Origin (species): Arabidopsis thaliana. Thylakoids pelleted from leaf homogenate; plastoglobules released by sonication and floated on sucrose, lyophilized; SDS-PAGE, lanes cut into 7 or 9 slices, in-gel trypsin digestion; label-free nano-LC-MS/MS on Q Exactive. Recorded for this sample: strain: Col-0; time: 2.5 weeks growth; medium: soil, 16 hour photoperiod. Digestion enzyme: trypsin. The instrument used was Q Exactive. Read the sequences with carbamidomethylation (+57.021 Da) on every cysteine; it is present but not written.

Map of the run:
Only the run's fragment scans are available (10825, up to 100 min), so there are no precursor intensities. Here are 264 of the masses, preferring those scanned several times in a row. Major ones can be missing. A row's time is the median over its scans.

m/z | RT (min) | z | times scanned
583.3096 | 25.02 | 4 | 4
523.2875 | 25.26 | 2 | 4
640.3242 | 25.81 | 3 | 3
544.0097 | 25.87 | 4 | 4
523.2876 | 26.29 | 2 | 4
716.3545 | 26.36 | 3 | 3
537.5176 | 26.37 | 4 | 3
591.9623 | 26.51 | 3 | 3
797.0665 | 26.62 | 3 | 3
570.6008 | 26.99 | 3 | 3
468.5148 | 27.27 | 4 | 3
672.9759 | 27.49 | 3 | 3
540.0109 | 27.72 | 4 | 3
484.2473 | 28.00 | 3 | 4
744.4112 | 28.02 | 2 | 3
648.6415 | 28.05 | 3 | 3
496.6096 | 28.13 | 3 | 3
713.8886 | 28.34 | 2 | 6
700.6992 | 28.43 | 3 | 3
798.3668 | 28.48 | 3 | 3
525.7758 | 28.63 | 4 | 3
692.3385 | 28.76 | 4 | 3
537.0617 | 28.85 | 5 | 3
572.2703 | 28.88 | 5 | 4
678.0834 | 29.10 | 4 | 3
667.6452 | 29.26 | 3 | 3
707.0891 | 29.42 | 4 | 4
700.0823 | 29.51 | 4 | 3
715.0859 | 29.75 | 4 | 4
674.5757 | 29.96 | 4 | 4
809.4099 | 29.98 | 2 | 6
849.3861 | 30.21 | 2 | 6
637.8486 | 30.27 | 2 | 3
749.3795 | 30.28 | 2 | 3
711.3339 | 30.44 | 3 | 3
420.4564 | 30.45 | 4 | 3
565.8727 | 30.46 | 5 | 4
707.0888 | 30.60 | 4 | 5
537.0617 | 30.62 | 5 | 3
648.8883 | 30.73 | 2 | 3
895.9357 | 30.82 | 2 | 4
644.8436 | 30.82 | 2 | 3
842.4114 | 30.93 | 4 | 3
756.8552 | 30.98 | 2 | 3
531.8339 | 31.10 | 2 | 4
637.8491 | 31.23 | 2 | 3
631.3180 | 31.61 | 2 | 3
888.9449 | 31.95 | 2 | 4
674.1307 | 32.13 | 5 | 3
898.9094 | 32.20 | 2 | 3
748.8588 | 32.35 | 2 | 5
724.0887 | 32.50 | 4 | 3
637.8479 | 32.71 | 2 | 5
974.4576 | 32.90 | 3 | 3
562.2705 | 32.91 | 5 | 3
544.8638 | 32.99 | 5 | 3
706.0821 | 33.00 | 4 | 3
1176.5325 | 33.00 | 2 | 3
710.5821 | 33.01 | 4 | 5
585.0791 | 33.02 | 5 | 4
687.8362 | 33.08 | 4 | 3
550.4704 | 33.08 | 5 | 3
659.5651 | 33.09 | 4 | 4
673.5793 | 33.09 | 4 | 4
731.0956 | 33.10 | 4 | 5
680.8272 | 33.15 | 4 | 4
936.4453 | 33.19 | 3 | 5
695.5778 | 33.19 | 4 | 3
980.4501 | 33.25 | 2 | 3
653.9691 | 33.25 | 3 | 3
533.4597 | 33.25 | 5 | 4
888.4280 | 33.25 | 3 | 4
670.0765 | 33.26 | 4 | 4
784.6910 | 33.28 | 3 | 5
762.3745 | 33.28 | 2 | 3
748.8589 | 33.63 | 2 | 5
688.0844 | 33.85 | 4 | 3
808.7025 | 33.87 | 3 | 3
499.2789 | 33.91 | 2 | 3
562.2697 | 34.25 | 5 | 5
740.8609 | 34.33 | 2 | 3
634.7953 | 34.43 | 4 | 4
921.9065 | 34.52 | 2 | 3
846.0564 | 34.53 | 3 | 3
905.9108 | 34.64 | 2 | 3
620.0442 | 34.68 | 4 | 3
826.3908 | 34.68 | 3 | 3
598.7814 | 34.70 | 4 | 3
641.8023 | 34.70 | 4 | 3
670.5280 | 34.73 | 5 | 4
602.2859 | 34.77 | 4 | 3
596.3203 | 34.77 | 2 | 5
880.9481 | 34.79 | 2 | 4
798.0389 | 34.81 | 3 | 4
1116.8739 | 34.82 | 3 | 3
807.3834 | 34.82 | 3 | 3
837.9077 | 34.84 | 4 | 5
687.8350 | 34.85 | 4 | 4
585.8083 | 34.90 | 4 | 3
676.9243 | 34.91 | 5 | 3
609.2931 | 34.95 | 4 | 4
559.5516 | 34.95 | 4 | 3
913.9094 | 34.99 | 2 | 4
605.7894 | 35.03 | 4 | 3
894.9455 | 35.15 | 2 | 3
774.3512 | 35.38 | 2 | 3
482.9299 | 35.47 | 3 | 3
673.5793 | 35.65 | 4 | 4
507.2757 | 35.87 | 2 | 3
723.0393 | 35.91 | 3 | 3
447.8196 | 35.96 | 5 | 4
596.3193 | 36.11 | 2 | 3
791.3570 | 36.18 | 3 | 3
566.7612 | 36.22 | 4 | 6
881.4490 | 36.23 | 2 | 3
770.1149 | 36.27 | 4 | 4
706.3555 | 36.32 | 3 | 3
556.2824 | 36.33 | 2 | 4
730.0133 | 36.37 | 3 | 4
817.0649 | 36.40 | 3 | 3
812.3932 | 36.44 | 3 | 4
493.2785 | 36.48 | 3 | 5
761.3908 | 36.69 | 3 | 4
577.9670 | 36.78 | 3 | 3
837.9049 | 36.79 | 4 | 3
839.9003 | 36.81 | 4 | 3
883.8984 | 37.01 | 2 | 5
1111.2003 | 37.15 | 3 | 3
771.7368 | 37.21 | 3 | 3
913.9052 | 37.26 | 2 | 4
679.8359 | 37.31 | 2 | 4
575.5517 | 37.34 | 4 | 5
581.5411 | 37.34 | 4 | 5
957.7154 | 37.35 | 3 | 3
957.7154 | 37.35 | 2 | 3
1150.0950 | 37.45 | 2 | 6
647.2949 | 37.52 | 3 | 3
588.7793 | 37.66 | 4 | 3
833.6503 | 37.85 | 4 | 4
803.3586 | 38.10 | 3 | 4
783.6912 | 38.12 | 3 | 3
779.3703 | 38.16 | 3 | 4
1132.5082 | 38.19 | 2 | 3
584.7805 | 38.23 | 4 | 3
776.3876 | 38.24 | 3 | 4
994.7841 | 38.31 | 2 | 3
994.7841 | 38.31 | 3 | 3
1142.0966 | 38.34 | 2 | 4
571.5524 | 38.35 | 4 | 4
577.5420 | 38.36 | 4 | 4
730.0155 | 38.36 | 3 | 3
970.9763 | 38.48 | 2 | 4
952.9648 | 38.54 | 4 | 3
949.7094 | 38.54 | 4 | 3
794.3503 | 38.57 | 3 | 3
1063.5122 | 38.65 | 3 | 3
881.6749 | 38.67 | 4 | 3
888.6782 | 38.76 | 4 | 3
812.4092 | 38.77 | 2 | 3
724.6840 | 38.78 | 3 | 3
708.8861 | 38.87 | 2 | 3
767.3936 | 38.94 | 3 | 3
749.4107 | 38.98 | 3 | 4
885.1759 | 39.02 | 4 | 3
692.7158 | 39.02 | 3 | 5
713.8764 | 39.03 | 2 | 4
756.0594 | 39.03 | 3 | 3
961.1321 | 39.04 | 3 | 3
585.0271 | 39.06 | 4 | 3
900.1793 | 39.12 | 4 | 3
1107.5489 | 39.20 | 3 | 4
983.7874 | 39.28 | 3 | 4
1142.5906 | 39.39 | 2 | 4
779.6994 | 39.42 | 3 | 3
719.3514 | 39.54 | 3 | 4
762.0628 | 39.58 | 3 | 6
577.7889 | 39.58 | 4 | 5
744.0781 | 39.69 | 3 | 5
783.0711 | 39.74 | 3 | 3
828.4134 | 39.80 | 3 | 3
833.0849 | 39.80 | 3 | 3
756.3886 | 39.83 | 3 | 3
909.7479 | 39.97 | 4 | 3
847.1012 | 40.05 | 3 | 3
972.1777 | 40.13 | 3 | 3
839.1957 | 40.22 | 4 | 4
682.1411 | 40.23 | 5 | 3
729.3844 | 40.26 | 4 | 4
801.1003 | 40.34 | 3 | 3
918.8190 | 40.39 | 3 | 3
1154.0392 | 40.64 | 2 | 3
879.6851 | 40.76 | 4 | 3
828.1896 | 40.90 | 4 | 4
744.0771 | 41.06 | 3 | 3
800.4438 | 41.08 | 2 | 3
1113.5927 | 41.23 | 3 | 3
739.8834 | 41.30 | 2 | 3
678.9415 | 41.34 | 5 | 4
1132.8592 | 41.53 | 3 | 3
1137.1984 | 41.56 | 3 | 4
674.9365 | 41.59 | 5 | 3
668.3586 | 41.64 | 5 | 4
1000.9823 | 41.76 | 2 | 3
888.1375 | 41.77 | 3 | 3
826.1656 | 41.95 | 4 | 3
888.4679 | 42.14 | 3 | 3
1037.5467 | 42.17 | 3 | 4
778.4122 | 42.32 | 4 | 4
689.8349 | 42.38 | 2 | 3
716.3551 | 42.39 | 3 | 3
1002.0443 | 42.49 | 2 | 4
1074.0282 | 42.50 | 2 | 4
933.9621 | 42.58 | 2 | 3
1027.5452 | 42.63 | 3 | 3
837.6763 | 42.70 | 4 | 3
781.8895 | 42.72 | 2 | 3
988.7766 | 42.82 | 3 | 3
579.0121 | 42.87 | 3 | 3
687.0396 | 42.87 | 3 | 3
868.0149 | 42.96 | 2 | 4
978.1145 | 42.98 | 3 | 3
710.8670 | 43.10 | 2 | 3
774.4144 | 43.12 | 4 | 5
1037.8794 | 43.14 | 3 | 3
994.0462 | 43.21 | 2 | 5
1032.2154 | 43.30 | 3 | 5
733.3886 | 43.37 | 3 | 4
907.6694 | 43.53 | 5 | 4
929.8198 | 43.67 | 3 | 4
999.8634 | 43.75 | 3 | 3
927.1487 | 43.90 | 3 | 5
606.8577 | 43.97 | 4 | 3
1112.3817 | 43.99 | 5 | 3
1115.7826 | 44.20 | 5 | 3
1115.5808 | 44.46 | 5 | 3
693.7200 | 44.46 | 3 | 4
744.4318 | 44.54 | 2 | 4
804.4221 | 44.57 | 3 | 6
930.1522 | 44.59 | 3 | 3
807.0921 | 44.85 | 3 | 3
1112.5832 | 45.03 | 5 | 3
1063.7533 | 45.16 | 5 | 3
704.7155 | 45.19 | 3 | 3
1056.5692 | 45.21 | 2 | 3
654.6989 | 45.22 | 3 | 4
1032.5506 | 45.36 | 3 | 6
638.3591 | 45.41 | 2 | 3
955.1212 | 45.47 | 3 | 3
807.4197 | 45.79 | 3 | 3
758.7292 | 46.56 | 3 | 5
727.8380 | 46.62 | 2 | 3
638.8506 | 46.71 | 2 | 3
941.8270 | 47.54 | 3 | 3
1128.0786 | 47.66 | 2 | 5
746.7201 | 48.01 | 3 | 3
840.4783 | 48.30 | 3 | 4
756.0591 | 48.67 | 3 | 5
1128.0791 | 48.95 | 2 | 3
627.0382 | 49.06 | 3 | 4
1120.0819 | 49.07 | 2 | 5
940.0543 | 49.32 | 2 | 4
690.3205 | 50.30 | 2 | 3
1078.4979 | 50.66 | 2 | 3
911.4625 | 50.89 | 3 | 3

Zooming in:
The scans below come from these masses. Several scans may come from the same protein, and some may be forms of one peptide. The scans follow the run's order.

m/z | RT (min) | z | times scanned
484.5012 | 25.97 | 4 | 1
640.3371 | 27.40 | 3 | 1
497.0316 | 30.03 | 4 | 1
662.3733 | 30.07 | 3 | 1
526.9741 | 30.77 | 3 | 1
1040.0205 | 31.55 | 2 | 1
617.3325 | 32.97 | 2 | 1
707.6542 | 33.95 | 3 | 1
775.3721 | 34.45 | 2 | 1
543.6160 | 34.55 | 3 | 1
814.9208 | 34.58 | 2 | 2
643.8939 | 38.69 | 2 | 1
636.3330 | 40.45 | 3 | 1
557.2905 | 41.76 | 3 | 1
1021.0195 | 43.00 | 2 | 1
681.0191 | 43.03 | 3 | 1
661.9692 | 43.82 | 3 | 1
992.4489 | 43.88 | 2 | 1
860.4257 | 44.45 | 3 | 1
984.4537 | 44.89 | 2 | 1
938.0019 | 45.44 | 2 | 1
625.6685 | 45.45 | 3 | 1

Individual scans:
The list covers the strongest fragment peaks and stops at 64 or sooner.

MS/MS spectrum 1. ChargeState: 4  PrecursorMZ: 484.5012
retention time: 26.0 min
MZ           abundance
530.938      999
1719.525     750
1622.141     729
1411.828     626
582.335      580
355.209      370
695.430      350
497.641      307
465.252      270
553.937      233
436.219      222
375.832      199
Interpreted peaks:
| m/z | ion |
|---|---|
| 355.209 | y3 |
| 582.335 | y5 |
| 695.430 | y6 |
Leading candidate: M(+15.99)QAMTKPTYTAIVQHAK - speculative, 30%; or MQAM(+15.99)TKPTYTAIVQHAK - speculative, 30%; or something else - tentative, 40%
The peaks do not settle the modification site.

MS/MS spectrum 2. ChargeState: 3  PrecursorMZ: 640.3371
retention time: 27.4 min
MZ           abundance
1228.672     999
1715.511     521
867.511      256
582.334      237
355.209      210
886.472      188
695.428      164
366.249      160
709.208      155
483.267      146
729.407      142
Interpreted peaks:
| m/z | ion |
|---|---|
| 355.209 | y3 |
| 483.267 | y4 |
| 582.334 | y5 |
| 695.428 | y6 |
| 729.407 | y13++ |
| 867.511 | y8 |
| 1228.672 | y11 |
Leading candidate: MQAMTKPTYTAIVQHAK - good, 90%

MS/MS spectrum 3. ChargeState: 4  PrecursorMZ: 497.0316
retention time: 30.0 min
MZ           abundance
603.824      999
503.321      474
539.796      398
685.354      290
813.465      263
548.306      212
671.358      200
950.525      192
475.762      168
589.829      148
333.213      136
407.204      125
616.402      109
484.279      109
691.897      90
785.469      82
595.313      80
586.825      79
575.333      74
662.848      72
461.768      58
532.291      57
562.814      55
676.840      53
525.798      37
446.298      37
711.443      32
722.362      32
Interpreted peaks:
| m/z | ion |
|---|---|
| 333.213 | y3 |
| 407.204 | b3 |
| 446.298 | y4 |
| 475.762 | b8++ |
| 503.321 | y5 |
| 539.796 | b9++ |
| 586.825 | y10++ |
| 595.313 | b10-NH3++ |
| 603.824 | b10++ |
| 616.402 | y6 |
| 676.840 | b11-NH3++ |
| 685.354 | b11++ |
| 691.897 | y12++ |
| 785.469 | a7 |
| 813.465 | b7 |
| 950.525 | b8 |
Leading candidate: SYRPVPLHQQYIGISVK - firm, 99%

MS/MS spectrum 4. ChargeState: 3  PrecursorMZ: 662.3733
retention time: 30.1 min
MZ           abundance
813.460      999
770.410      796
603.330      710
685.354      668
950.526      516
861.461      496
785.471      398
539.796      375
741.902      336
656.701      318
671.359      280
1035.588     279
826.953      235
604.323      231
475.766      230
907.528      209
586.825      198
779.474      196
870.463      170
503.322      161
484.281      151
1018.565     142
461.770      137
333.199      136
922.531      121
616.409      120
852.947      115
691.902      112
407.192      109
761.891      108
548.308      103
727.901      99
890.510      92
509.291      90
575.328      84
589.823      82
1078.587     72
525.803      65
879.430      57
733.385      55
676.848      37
The same neutral mass as scan 3, in a different charge state and at about the same time. Recurring here: scan 3's b8, b8++, b9++, b11++, y5, y6, y10++ and y12++.
Interpreted peaks:
| m/z | ion |
|---|---|
| 475.766 | b8++ |
| 503.322 | y5 |
| 509.291 | y9-H2O++ |
| 539.796 | b9++ |
| 586.825 | y10++ |
| 603.330 | b5 |
| 604.323 | internal PLHQQ |
| 616.409 | y6 |
| 656.701 | precursor-NH3+++ |
| 676.848 | b11-NH3++ |
| 685.354 | b11++ |
| 691.902 | y12++ |
| 733.385 | b12-NH3++ |
| 741.902 | b12++ |
| 761.891 | b13-NH3++ |
| 770.410 | b13++ |
| 779.474 | y7 |
| 785.471 | a7 |
| 813.460 | b7 |
| 826.953 | b14++ |
| 861.461 | b15-H2O++ |
| 870.463 | b15++ |
| 890.510 | y8-NH3 |
| 907.528 | y8 |
| 922.531 | a8 |
| 950.526 | b8 |
| 1018.565 | y9-NH3 |
| 1035.588 | y9 |
| 1078.587 | b9 |
Leading candidate: SYRPVPLHQQYIGISVK - firm, 99%

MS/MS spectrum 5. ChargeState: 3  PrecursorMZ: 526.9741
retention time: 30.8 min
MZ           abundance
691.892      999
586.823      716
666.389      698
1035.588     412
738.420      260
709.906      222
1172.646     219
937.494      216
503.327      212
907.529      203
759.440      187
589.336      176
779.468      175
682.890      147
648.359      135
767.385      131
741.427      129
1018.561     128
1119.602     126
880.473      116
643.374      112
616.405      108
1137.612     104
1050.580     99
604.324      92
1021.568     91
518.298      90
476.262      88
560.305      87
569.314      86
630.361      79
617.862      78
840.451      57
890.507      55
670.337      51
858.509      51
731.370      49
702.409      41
Against scan 3, this peptide measures about 406.20 Da lighter. Shared peaks include that scan's y5, y6, y10++ and y12++.
Interpreted peaks:
| m/z | ion |
|---|---|
| 476.262 | internal PLHQ |
| 503.327 | y5 |
| 518.298 | y9++ |
| 586.823 | y10++ |
| 604.324 | internal PLHQQ |
| 616.405 | y6 |
| 643.374 | y11++ |
| 682.890 | y12-H2O++ |
| 691.892 | y12++ |
| 741.427 | y13++ |
| 767.385 | internal PLHQQY |
| 779.468 | y7 |
| 890.507 | y8-NH3 |
| 907.529 | y8 |
| 1018.561 | y9-NH3 |
| 1035.588 | y9 |
| 1172.646 | y10 |
Leading candidate: PVPLHQQYIGISVK - firm, 99%

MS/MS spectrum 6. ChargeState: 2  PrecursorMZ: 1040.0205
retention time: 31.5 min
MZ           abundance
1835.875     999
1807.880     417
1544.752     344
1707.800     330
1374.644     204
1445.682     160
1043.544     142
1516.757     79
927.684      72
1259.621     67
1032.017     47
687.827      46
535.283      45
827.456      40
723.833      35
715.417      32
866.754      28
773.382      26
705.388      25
Interpreted peaks:
| m/z | ion |
|---|---|
| 687.827 | b12++ |
| 705.388 | y6 |
| 827.456 | b7 |
| 1043.544 | b9 |
| 1259.621 | b11 |
| 1374.644 | b12 |
| 1445.682 | b13 |
| 1516.757 | a14 |
| 1544.752 | b14 |
| 1707.800 | b15 |
| 1807.880 | a16 |
| 1835.875 | b16 |
Leading candidate: LREESVLTDTDDAVYQPK - good, 90%

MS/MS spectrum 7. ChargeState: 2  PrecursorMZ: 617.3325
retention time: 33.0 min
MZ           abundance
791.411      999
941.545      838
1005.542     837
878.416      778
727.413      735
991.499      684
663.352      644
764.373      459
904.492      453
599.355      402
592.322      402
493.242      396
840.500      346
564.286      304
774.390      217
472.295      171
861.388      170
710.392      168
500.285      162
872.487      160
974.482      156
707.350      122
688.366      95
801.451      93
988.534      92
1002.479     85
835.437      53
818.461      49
Interpreted peaks:
| m/z | ion |
|---|---|
| 500.285 | y4-CH4SO |
| 564.286 | y4 |
| 599.355 | y5-CH4SO |
| 663.352 | y5 |
| 727.413 | y6-CH4SO |
| 774.390 | y6-NH3 |
| 791.411 | y6 |
| 840.500 | y7-CH4SO |
| 904.492 | y7 |
| 941.545 | y8-CH4SO |
| 1005.542 | y8 |
Leading candidate: EVTLQVM(+15.99)LER - firm, 99%

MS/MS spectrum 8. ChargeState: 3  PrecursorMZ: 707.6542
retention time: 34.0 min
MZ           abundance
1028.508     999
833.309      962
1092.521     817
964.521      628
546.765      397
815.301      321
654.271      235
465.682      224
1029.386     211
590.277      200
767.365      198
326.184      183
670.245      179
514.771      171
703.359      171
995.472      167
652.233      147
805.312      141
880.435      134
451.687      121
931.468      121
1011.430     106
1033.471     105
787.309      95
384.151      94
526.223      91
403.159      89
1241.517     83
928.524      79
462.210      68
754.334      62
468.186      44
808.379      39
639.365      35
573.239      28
Interpreted peaks:
| m/z | ion |
|---|---|
| 465.682 | b8++ |
| 468.186 | b4 |
| 546.765 | y9++ |
| 590.277 | y5-CH4SO |
| 652.233 | b6-H2O |
| 654.271 | y5 |
| 670.245 | b6 |
| 703.359 | y6-CH4SO |
| 767.365 | y6 |
| 805.312 | a7 |
| 815.301 | b7-H2O |
| 833.309 | b7 |
| 880.435 | y7 |
| 931.468 | y8-CH4SO |
| 995.472 | y8 |
| 1011.430 | b9-H2O |
| 1092.521 | y9 |
| 1241.517 | b11 |
Leading candidate: ENSHSDYPVPDLLQM(+15.99)M(+15.99)GR - firm, 99%

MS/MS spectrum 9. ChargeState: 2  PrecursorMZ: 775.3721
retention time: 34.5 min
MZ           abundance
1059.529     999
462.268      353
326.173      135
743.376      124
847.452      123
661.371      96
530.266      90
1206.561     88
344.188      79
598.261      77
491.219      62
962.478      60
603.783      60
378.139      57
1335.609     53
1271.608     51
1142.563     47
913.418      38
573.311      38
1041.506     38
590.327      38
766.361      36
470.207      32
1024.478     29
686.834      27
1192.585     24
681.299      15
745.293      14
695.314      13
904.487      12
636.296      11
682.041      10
Interpreted peaks:
| m/z | ion |
|---|---|
| 326.173 | b3-H2O |
| 344.188 | b3 |
| 462.268 | y4 |
| 470.207 | internal PDWA |
| 491.219 | b4 |
| 530.266 | y9++ |
| 573.311 | y5-NH3 |
| 590.327 | y5 |
| 598.261 | internal PDWAQ |
| 603.783 | y10++ |
| 661.371 | y6 |
| 695.314 | internal PDWAQP |
| 743.376 | precursor-CH4SO++ |
| 766.361 | precursor-H2O++ |
| 847.452 | y7 |
| 962.478 | y8 |
| 1024.478 | b9-CH4SO |
| 1041.506 | y9-H2O |
| 1059.529 | y9 |
| 1142.563 | y10-CH4SO |
| 1206.561 | y10 |
| 1271.608 | y11-CH4SO |
| 1335.609 | y11 |
Leading candidate: ITEM(+15.99)PDWAQPAFK - firm, 99%

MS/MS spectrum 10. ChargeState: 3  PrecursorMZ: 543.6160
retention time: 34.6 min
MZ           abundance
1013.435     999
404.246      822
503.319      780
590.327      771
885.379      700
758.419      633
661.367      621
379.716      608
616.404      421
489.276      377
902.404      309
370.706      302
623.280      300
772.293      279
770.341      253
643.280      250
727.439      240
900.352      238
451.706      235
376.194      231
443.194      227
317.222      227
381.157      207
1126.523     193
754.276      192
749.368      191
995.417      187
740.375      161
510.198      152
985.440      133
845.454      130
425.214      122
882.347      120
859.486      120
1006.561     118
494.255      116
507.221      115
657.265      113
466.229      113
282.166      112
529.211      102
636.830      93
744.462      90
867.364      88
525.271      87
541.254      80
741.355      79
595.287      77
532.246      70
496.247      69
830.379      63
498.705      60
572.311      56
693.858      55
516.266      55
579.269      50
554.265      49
Interpreted peaks:
| m/z | ion |
|---|---|
| 317.222 | y3 |
| 404.246 | y4 |
| 443.194 | b7++ |
| 498.705 | b8-NH3++ |
| 503.319 | y5 |
| 507.221 | b8++ |
| 510.198 | internal ENHE |
| 595.287 | a5 |
| 616.404 | y6 |
| 623.280 | b5 |
| 636.830 | y11++ |
| 693.858 | y12++ |
| 727.439 | y7-NH3 |
| 744.462 | y7 |
| 749.368 | y13-H2O++ |
| 770.341 | b6 |
| 859.486 | y8 |
| 867.364 | b7-H2O |
| 885.379 | b7 |
| 985.440 | a8 |
| 995.417 | b8-H2O |
| 1006.561 | y9 |
| 1013.435 | b8 |
| 1126.523 | b9 |
Leading candidate: IENHEFDQLVSIGK - firm, 99%

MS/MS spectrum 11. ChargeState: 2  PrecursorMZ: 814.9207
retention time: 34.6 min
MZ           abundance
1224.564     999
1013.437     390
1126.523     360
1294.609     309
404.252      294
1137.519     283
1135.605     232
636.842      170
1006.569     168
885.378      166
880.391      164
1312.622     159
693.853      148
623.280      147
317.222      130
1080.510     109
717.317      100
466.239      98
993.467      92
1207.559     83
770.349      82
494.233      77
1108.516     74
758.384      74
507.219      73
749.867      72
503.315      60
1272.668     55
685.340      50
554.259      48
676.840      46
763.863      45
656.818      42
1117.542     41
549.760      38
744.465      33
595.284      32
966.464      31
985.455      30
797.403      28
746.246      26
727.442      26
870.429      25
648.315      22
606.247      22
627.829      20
Same neutral mass as scan 10, at another charge and at about the same time. Recurring here: that scan's b9, y3, y4, y5, y7, y9, y11++ and y12++.
Interpreted peaks:
| m/z | ion |
|---|---|
| 317.222 | y3 |
| 404.252 | y4 |
| 494.233 | b4 |
| 503.315 | y5 |
| 507.219 | b8++ |
| 595.284 | a5 |
| 606.247 | b5-NH3 |
| 623.280 | b5 |
| 627.829 | y11-H2O++ |
| 636.842 | y11++ |
| 656.818 | b11++ |
| 685.340 | y12-NH3++ |
| 693.853 | y12++ |
| 727.442 | y7-NH3 |
| 744.465 | y7 |
| 749.867 | y13-NH3++ |
| 758.384 | y13++ |
| 770.349 | b6 |
| 885.378 | b7 |
| 1006.569 | y9 |
| 1013.437 | b8 |
| 1108.516 | b9-H2O |
| 1126.523 | b9 |
| 1135.605 | y10 |
| 1207.559 | b10-H2O |
| 1272.668 | y11 |
| 1294.609 | b11-H2O |
| 1312.622 | b11 |
Leading candidate: IENHEFDQLVSIGK - firm, 99%

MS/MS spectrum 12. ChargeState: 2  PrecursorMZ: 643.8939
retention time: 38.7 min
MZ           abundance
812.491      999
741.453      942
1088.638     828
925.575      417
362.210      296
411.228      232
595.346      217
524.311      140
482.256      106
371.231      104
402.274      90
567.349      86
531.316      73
Interpreted peaks:
| m/z | ion |
|---|---|
| 362.210 | b3 |
| 371.231 | y7++ |
| 402.274 | y4 |
| 411.228 | internal APLE |
| 524.311 | internal PLEAI |
| 531.316 | y5 |
| 595.346 | internal PLEAIA |
| 741.453 | y7 |
| 812.491 | y8 |
| 925.575 | y9 |
| 1088.638 | y10 |
Leading candidate: VVYIAPLEAIAK - firm, 99%

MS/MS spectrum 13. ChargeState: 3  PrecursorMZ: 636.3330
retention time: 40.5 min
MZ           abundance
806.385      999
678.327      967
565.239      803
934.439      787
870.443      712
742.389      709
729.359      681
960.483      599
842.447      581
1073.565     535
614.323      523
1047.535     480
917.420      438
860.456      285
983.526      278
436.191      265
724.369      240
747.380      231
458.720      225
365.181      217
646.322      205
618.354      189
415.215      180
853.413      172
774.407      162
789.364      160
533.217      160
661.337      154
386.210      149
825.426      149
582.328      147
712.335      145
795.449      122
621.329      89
Interpreted peaks:
| m/z | ion |
|---|---|
| 386.210 | b4 |
| 436.191 | y3 |
| 458.720 | y7-H2O++ |
| 565.239 | y4 |
| 582.328 | b6-CH4SO |
| 614.323 | y5-CH4SO |
| 646.322 | b6 |
| 678.327 | y5 |
| 729.359 | b7-H2O |
| 742.389 | y6-CH4SO |
| 747.380 | b7 |
| 789.364 | y6-NH3 |
| 806.385 | y6 |
| 842.447 | b8-H2O |
| 860.456 | b8 |
| 870.443 | y7-CH4SO |
| 917.420 | y7-NH3 |
| 934.439 | y7 |
| 983.526 | y8-CH4SO |
| 1047.535 | y8 |
Leading candidate: TNVAM(+15.99)LTILQQLEM(+15.99)NR - firm, 99%

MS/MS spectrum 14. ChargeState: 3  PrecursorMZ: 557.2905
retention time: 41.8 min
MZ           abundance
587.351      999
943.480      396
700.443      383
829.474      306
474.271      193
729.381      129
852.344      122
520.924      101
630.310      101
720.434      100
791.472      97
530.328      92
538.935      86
Interpreted peaks:
| m/z | ion |
|---|---|
| 530.328 | y4 |
| 587.351 | y5 |
| 700.443 | y6 |
| 829.474 | y7 |
Leading candidate: YYDLSAQELGELIR - good, 90%
Further peaks fit a co-eluting peptide: KLEDSGVFADLFVVK [z=3] - b6 630.310, y6 720.434, b7 729.381, y7 791.472

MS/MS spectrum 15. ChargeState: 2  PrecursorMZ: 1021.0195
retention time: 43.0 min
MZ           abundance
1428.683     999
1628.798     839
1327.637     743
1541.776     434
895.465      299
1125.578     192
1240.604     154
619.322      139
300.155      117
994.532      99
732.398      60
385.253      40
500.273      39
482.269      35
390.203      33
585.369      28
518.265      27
Interpreted peaks:
| m/z | ion |
|---|---|
| 300.155 | b3 |
| 482.269 | b5-H2O |
| 500.273 | b5 |
| 518.265 | y5 |
| 619.322 | y6 |
| 732.398 | y7 |
| 895.465 | y8 |
| 994.532 | y9 |
| 1125.578 | y10 |
| 1240.604 | y11 |
| 1327.637 | y12 |
| 1428.683 | y13 |
| 1541.776 | y14 |
| 1628.798 | y15 |
Leading candidate: LEGLSLTSDMVYITQSAGR - tentative, 50%; or IEGLSLTSDMVYITQSAGR - tentative, 50%
The sequence fits with Ile and with Leu.

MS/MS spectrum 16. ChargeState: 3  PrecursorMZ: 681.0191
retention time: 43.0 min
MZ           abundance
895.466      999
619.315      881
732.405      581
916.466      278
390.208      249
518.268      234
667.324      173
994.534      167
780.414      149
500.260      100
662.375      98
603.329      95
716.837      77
Interpreted peaks:
| m/z | ion |
|---|---|
| 390.208 | y4 |
| 500.260 | y5-H2O |
| 518.268 | y5 |
| 619.315 | y6 |
| 732.405 | y7 |
| 895.466 | y8 |
| 916.466 | b9 |
| 994.534 | y9 |
Leading candidate: LEGLSLTSDMVYITQSAGR - tentative, 45%; or IEGLSLTSDMVYITQSAGR - tentative, 45%
The sequence fits with Ile and with Leu.

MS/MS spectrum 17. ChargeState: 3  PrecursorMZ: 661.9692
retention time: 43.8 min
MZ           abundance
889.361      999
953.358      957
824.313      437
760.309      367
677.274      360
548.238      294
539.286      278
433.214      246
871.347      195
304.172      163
Interpreted peaks:
| m/z | ion |
|---|---|
| 539.286 | b5-H2O |
| 548.238 | y4 |
| 677.274 | y5 |
| 760.309 | y6-CH4SO |
| 824.313 | y6 |
| 953.358 | y7 |
Leading candidate: NIETVFDLVEM(+15.99)EDEER - good, 90%

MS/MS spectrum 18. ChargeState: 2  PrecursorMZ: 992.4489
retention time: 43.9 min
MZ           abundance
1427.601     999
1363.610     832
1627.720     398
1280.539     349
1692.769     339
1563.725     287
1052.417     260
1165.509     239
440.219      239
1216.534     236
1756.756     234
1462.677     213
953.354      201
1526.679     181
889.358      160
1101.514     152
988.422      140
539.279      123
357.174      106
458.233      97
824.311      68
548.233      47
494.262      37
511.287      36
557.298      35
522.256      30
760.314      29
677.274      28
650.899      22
Same neutral mass as scan 17, in a different charge state and at about the same time. Shared peaks include that scan's y4, y5, y6 and y7.
Interpreted peaks:
| m/z | ion |
|---|---|
| 357.174 | b3 |
| 440.219 | b4-H2O |
| 458.233 | b4 |
| 539.279 | b5-H2O |
| 548.233 | y4 |
| 557.298 | b5 |
| 677.274 | y5 |
| 760.314 | y6-CH4SO |
| 824.311 | y6 |
| 889.358 | y7-CH4SO |
| 953.354 | y7 |
| 988.422 | y8-CH4SO |
| 1052.417 | y8 |
| 1101.514 | y9-CH4SO |
| 1165.509 | y9 |
| 1216.534 | y10-CH4SO |
| 1280.539 | y10 |
| 1363.610 | y11-CH4SO |
| 1427.601 | y11 |
| 1462.677 | y12-CH4SO |
| 1526.679 | y12 |
| 1563.725 | y13-CH4SO |
| 1627.720 | y13 |
| 1692.769 | y14-CH4SO |
| 1756.756 | y14 |
Leading candidate: NIETVFDLVEM(+15.99)EDEER - firm, 99%

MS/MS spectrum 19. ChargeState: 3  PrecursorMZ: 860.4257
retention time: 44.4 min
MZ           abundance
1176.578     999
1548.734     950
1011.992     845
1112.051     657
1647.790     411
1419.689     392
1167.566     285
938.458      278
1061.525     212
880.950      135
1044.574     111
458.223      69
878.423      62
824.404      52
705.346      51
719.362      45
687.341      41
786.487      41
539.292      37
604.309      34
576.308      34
Compared with scan 18, the neutral mass is about 595.37 Da heavier. Shared peaks include that scan's b4. Moved by the same mass: scan 18's y6 to 1419.689 (y11 here), y7 to 1548.734 (y12 here), y8 to 1647.790 (y13 here).
Interpreted peaks:
| m/z | ion |
|---|---|
| 458.223 | b4 |
| 539.292 | b5-H2O |
| 687.341 | b6-NH3 |
| 786.487 | y6 |
| 824.404 | y13++ |
| 880.950 | y14++ |
| 938.458 | y15++ |
| 1011.992 | y16++ |
| 1044.574 | y8 |
| 1061.525 | y17++ |
| 1112.051 | y18++ |
| 1167.566 | y19-H2O++ |
| 1176.578 | y19++ |
| 1419.689 | y11 |
| 1548.734 | y12 |
| 1647.790 | y13 |
Leading candidate: NIETVFDLVEMEDEERQELLK - firm, 99%

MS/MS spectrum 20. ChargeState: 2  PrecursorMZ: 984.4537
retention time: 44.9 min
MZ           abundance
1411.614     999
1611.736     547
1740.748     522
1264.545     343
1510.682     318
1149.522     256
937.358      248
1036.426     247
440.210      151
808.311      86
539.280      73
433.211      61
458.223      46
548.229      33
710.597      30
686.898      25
Against scan 18, this peptide measures about 15.99 Da lighter. The peaks in common include that scan's b4 and y4. Shifted by that mass: that scan's y6 to 808.311, y7 to 937.358, y8 to 1036.426, y9 to 1149.522, y10 to 1264.545.
Interpreted peaks:
| m/z | ion |
|---|---|
| 433.211 | y3 |
| 440.210 | b4-H2O |
| 458.223 | b4 |
| 539.280 | b5-H2O |
| 548.229 | y4 |
| 808.311 | y6 |
| 937.358 | y7 |
| 1036.426 | y8 |
| 1149.522 | y9 |
| 1264.545 | y10 |
| 1411.614 | y11 |
| 1510.682 | y12 |
| 1611.736 | y13 |
| 1740.748 | y14 |
Leading candidate: NIETVFDLVEMEDEER - firm, 99%

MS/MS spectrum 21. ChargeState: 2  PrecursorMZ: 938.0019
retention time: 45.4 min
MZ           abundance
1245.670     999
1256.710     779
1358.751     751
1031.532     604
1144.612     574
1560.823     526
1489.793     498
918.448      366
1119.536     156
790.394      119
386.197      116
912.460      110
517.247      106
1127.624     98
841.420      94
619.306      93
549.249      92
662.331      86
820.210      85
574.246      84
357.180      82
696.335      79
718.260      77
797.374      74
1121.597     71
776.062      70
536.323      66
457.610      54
Interpreted peaks:
| m/z | ion |
|---|---|
| 386.197 | b4 |
| 517.247 | b5 |
| 549.249 | y4 |
| 662.331 | y5 |
| 790.394 | y6 |
| 918.448 | y7 |
| 1031.532 | y8 |
| 1144.612 | y9 |
| 1245.670 | y10 |
| 1358.751 | y11 |
| 1489.793 | y12 |
| 1560.823 | y13 |
Leading candidate: TNVAMLTILQQLEMNR - firm, 99%

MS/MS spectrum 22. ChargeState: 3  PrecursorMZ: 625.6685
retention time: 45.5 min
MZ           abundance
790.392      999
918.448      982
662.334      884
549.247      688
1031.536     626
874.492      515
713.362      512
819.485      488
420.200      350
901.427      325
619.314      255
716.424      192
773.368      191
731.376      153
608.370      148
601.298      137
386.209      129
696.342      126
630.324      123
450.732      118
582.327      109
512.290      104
Same neutral mass as scan 21, at another charge and at about the same time. Recurring here: that scan's y4, y5, y6, y7 and y8.
Interpreted peaks:
| m/z | ion |
|---|---|
| 386.209 | b4 |
| 420.200 | y3 |
| 549.247 | y4 |
| 630.324 | b6 |
| 662.334 | y5 |
| 713.362 | b7-H2O |
| 731.376 | b7 |
| 773.368 | y6-NH3 |
| 790.392 | y6 |
| 901.427 | y7-NH3 |
| 918.448 | y7 |
| 1031.536 | y8 |
Leading candidate: TNVAMLTILQQLEMNR - firm, 99%

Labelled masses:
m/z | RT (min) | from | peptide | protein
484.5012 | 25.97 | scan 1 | M(+15.99)QAMTKPTYTAIVQHAK (only a guess) | BRR2A (or a close relative), if the peptide is right
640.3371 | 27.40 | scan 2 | MQAMTKPTYTAIVQHAK | BRR2A (or a close relative)
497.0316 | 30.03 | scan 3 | SYRPVPLHQQYIGISVK | BRR2A
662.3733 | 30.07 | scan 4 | SYRPVPLHQQYIGISVK | BRR2A
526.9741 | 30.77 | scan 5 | PVPLHQQYIGISVK | BRR2A
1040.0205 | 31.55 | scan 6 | LREESVLTDTDDAVYQPK | BRR2A
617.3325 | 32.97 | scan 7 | EVTLQVM(+15.99)LER | BRR2A
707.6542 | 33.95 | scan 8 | ENSHSDYPVPDLLQM(+15.99)M(+15.99)GR | BRR2A
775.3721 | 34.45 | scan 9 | ITEM(+15.99)PDWAQPAFK | BRR2A
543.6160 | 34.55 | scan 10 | IENHEFDQLVSIGK | BRR2A
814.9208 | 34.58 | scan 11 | IENHEFDQLVSIGK | BRR2A
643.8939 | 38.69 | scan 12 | VVYIAPLEAIAK | BRR2A (or a close relative)
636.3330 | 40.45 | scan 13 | TNVAM(+15.99)LTILQQLEM(+15.99)NR | BRR2A
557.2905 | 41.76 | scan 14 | YYDLSAQELGELIR | BRR2A
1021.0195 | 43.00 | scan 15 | LEGLSLTSDMVYITQSAGR (I or L uncertain) | BRR2A (or a close relative)
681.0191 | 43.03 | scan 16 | LEGLSLTSDMVYITQSAGR (I or L uncertain) | BRR2A (or a close relative)
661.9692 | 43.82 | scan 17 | NIETVFDLVEM(+15.99)EDEER | BRR2A
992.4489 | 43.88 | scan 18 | NIETVFDLVEM(+15.99)EDEER | BRR2A
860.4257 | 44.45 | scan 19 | NIETVFDLVEMEDEERQELLK | BRR2A
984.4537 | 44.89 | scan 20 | NIETVFDLVEMEDEER | BRR2A
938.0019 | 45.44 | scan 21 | TNVAMLTILQQLEMNR | BRR2A
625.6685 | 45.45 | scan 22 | TNVAMLTILQQLEMNR | BRR2A

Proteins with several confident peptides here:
- Scans 2, 3, 4, 5, 6, 7, 8, 9, 10, 11, 12, 13, 14, 15, 16, 17, 18, 19, 20, 21 and 22: 14 peptides of DExH-box ATP-dependent RNA helicase DExH12 (BRR2A, Q9SYP1). These scans cover residues 96-113, 172-185, 488-500, 534-549, 703-719, 1096-1114, 1177-1190, 1401-1412, 1564-1580, 1700-1717, 2008-2028 and 2064-2073 of its 2171 residues. 3 of the peptides could also come from a close relative. Scan 1 may belong here too.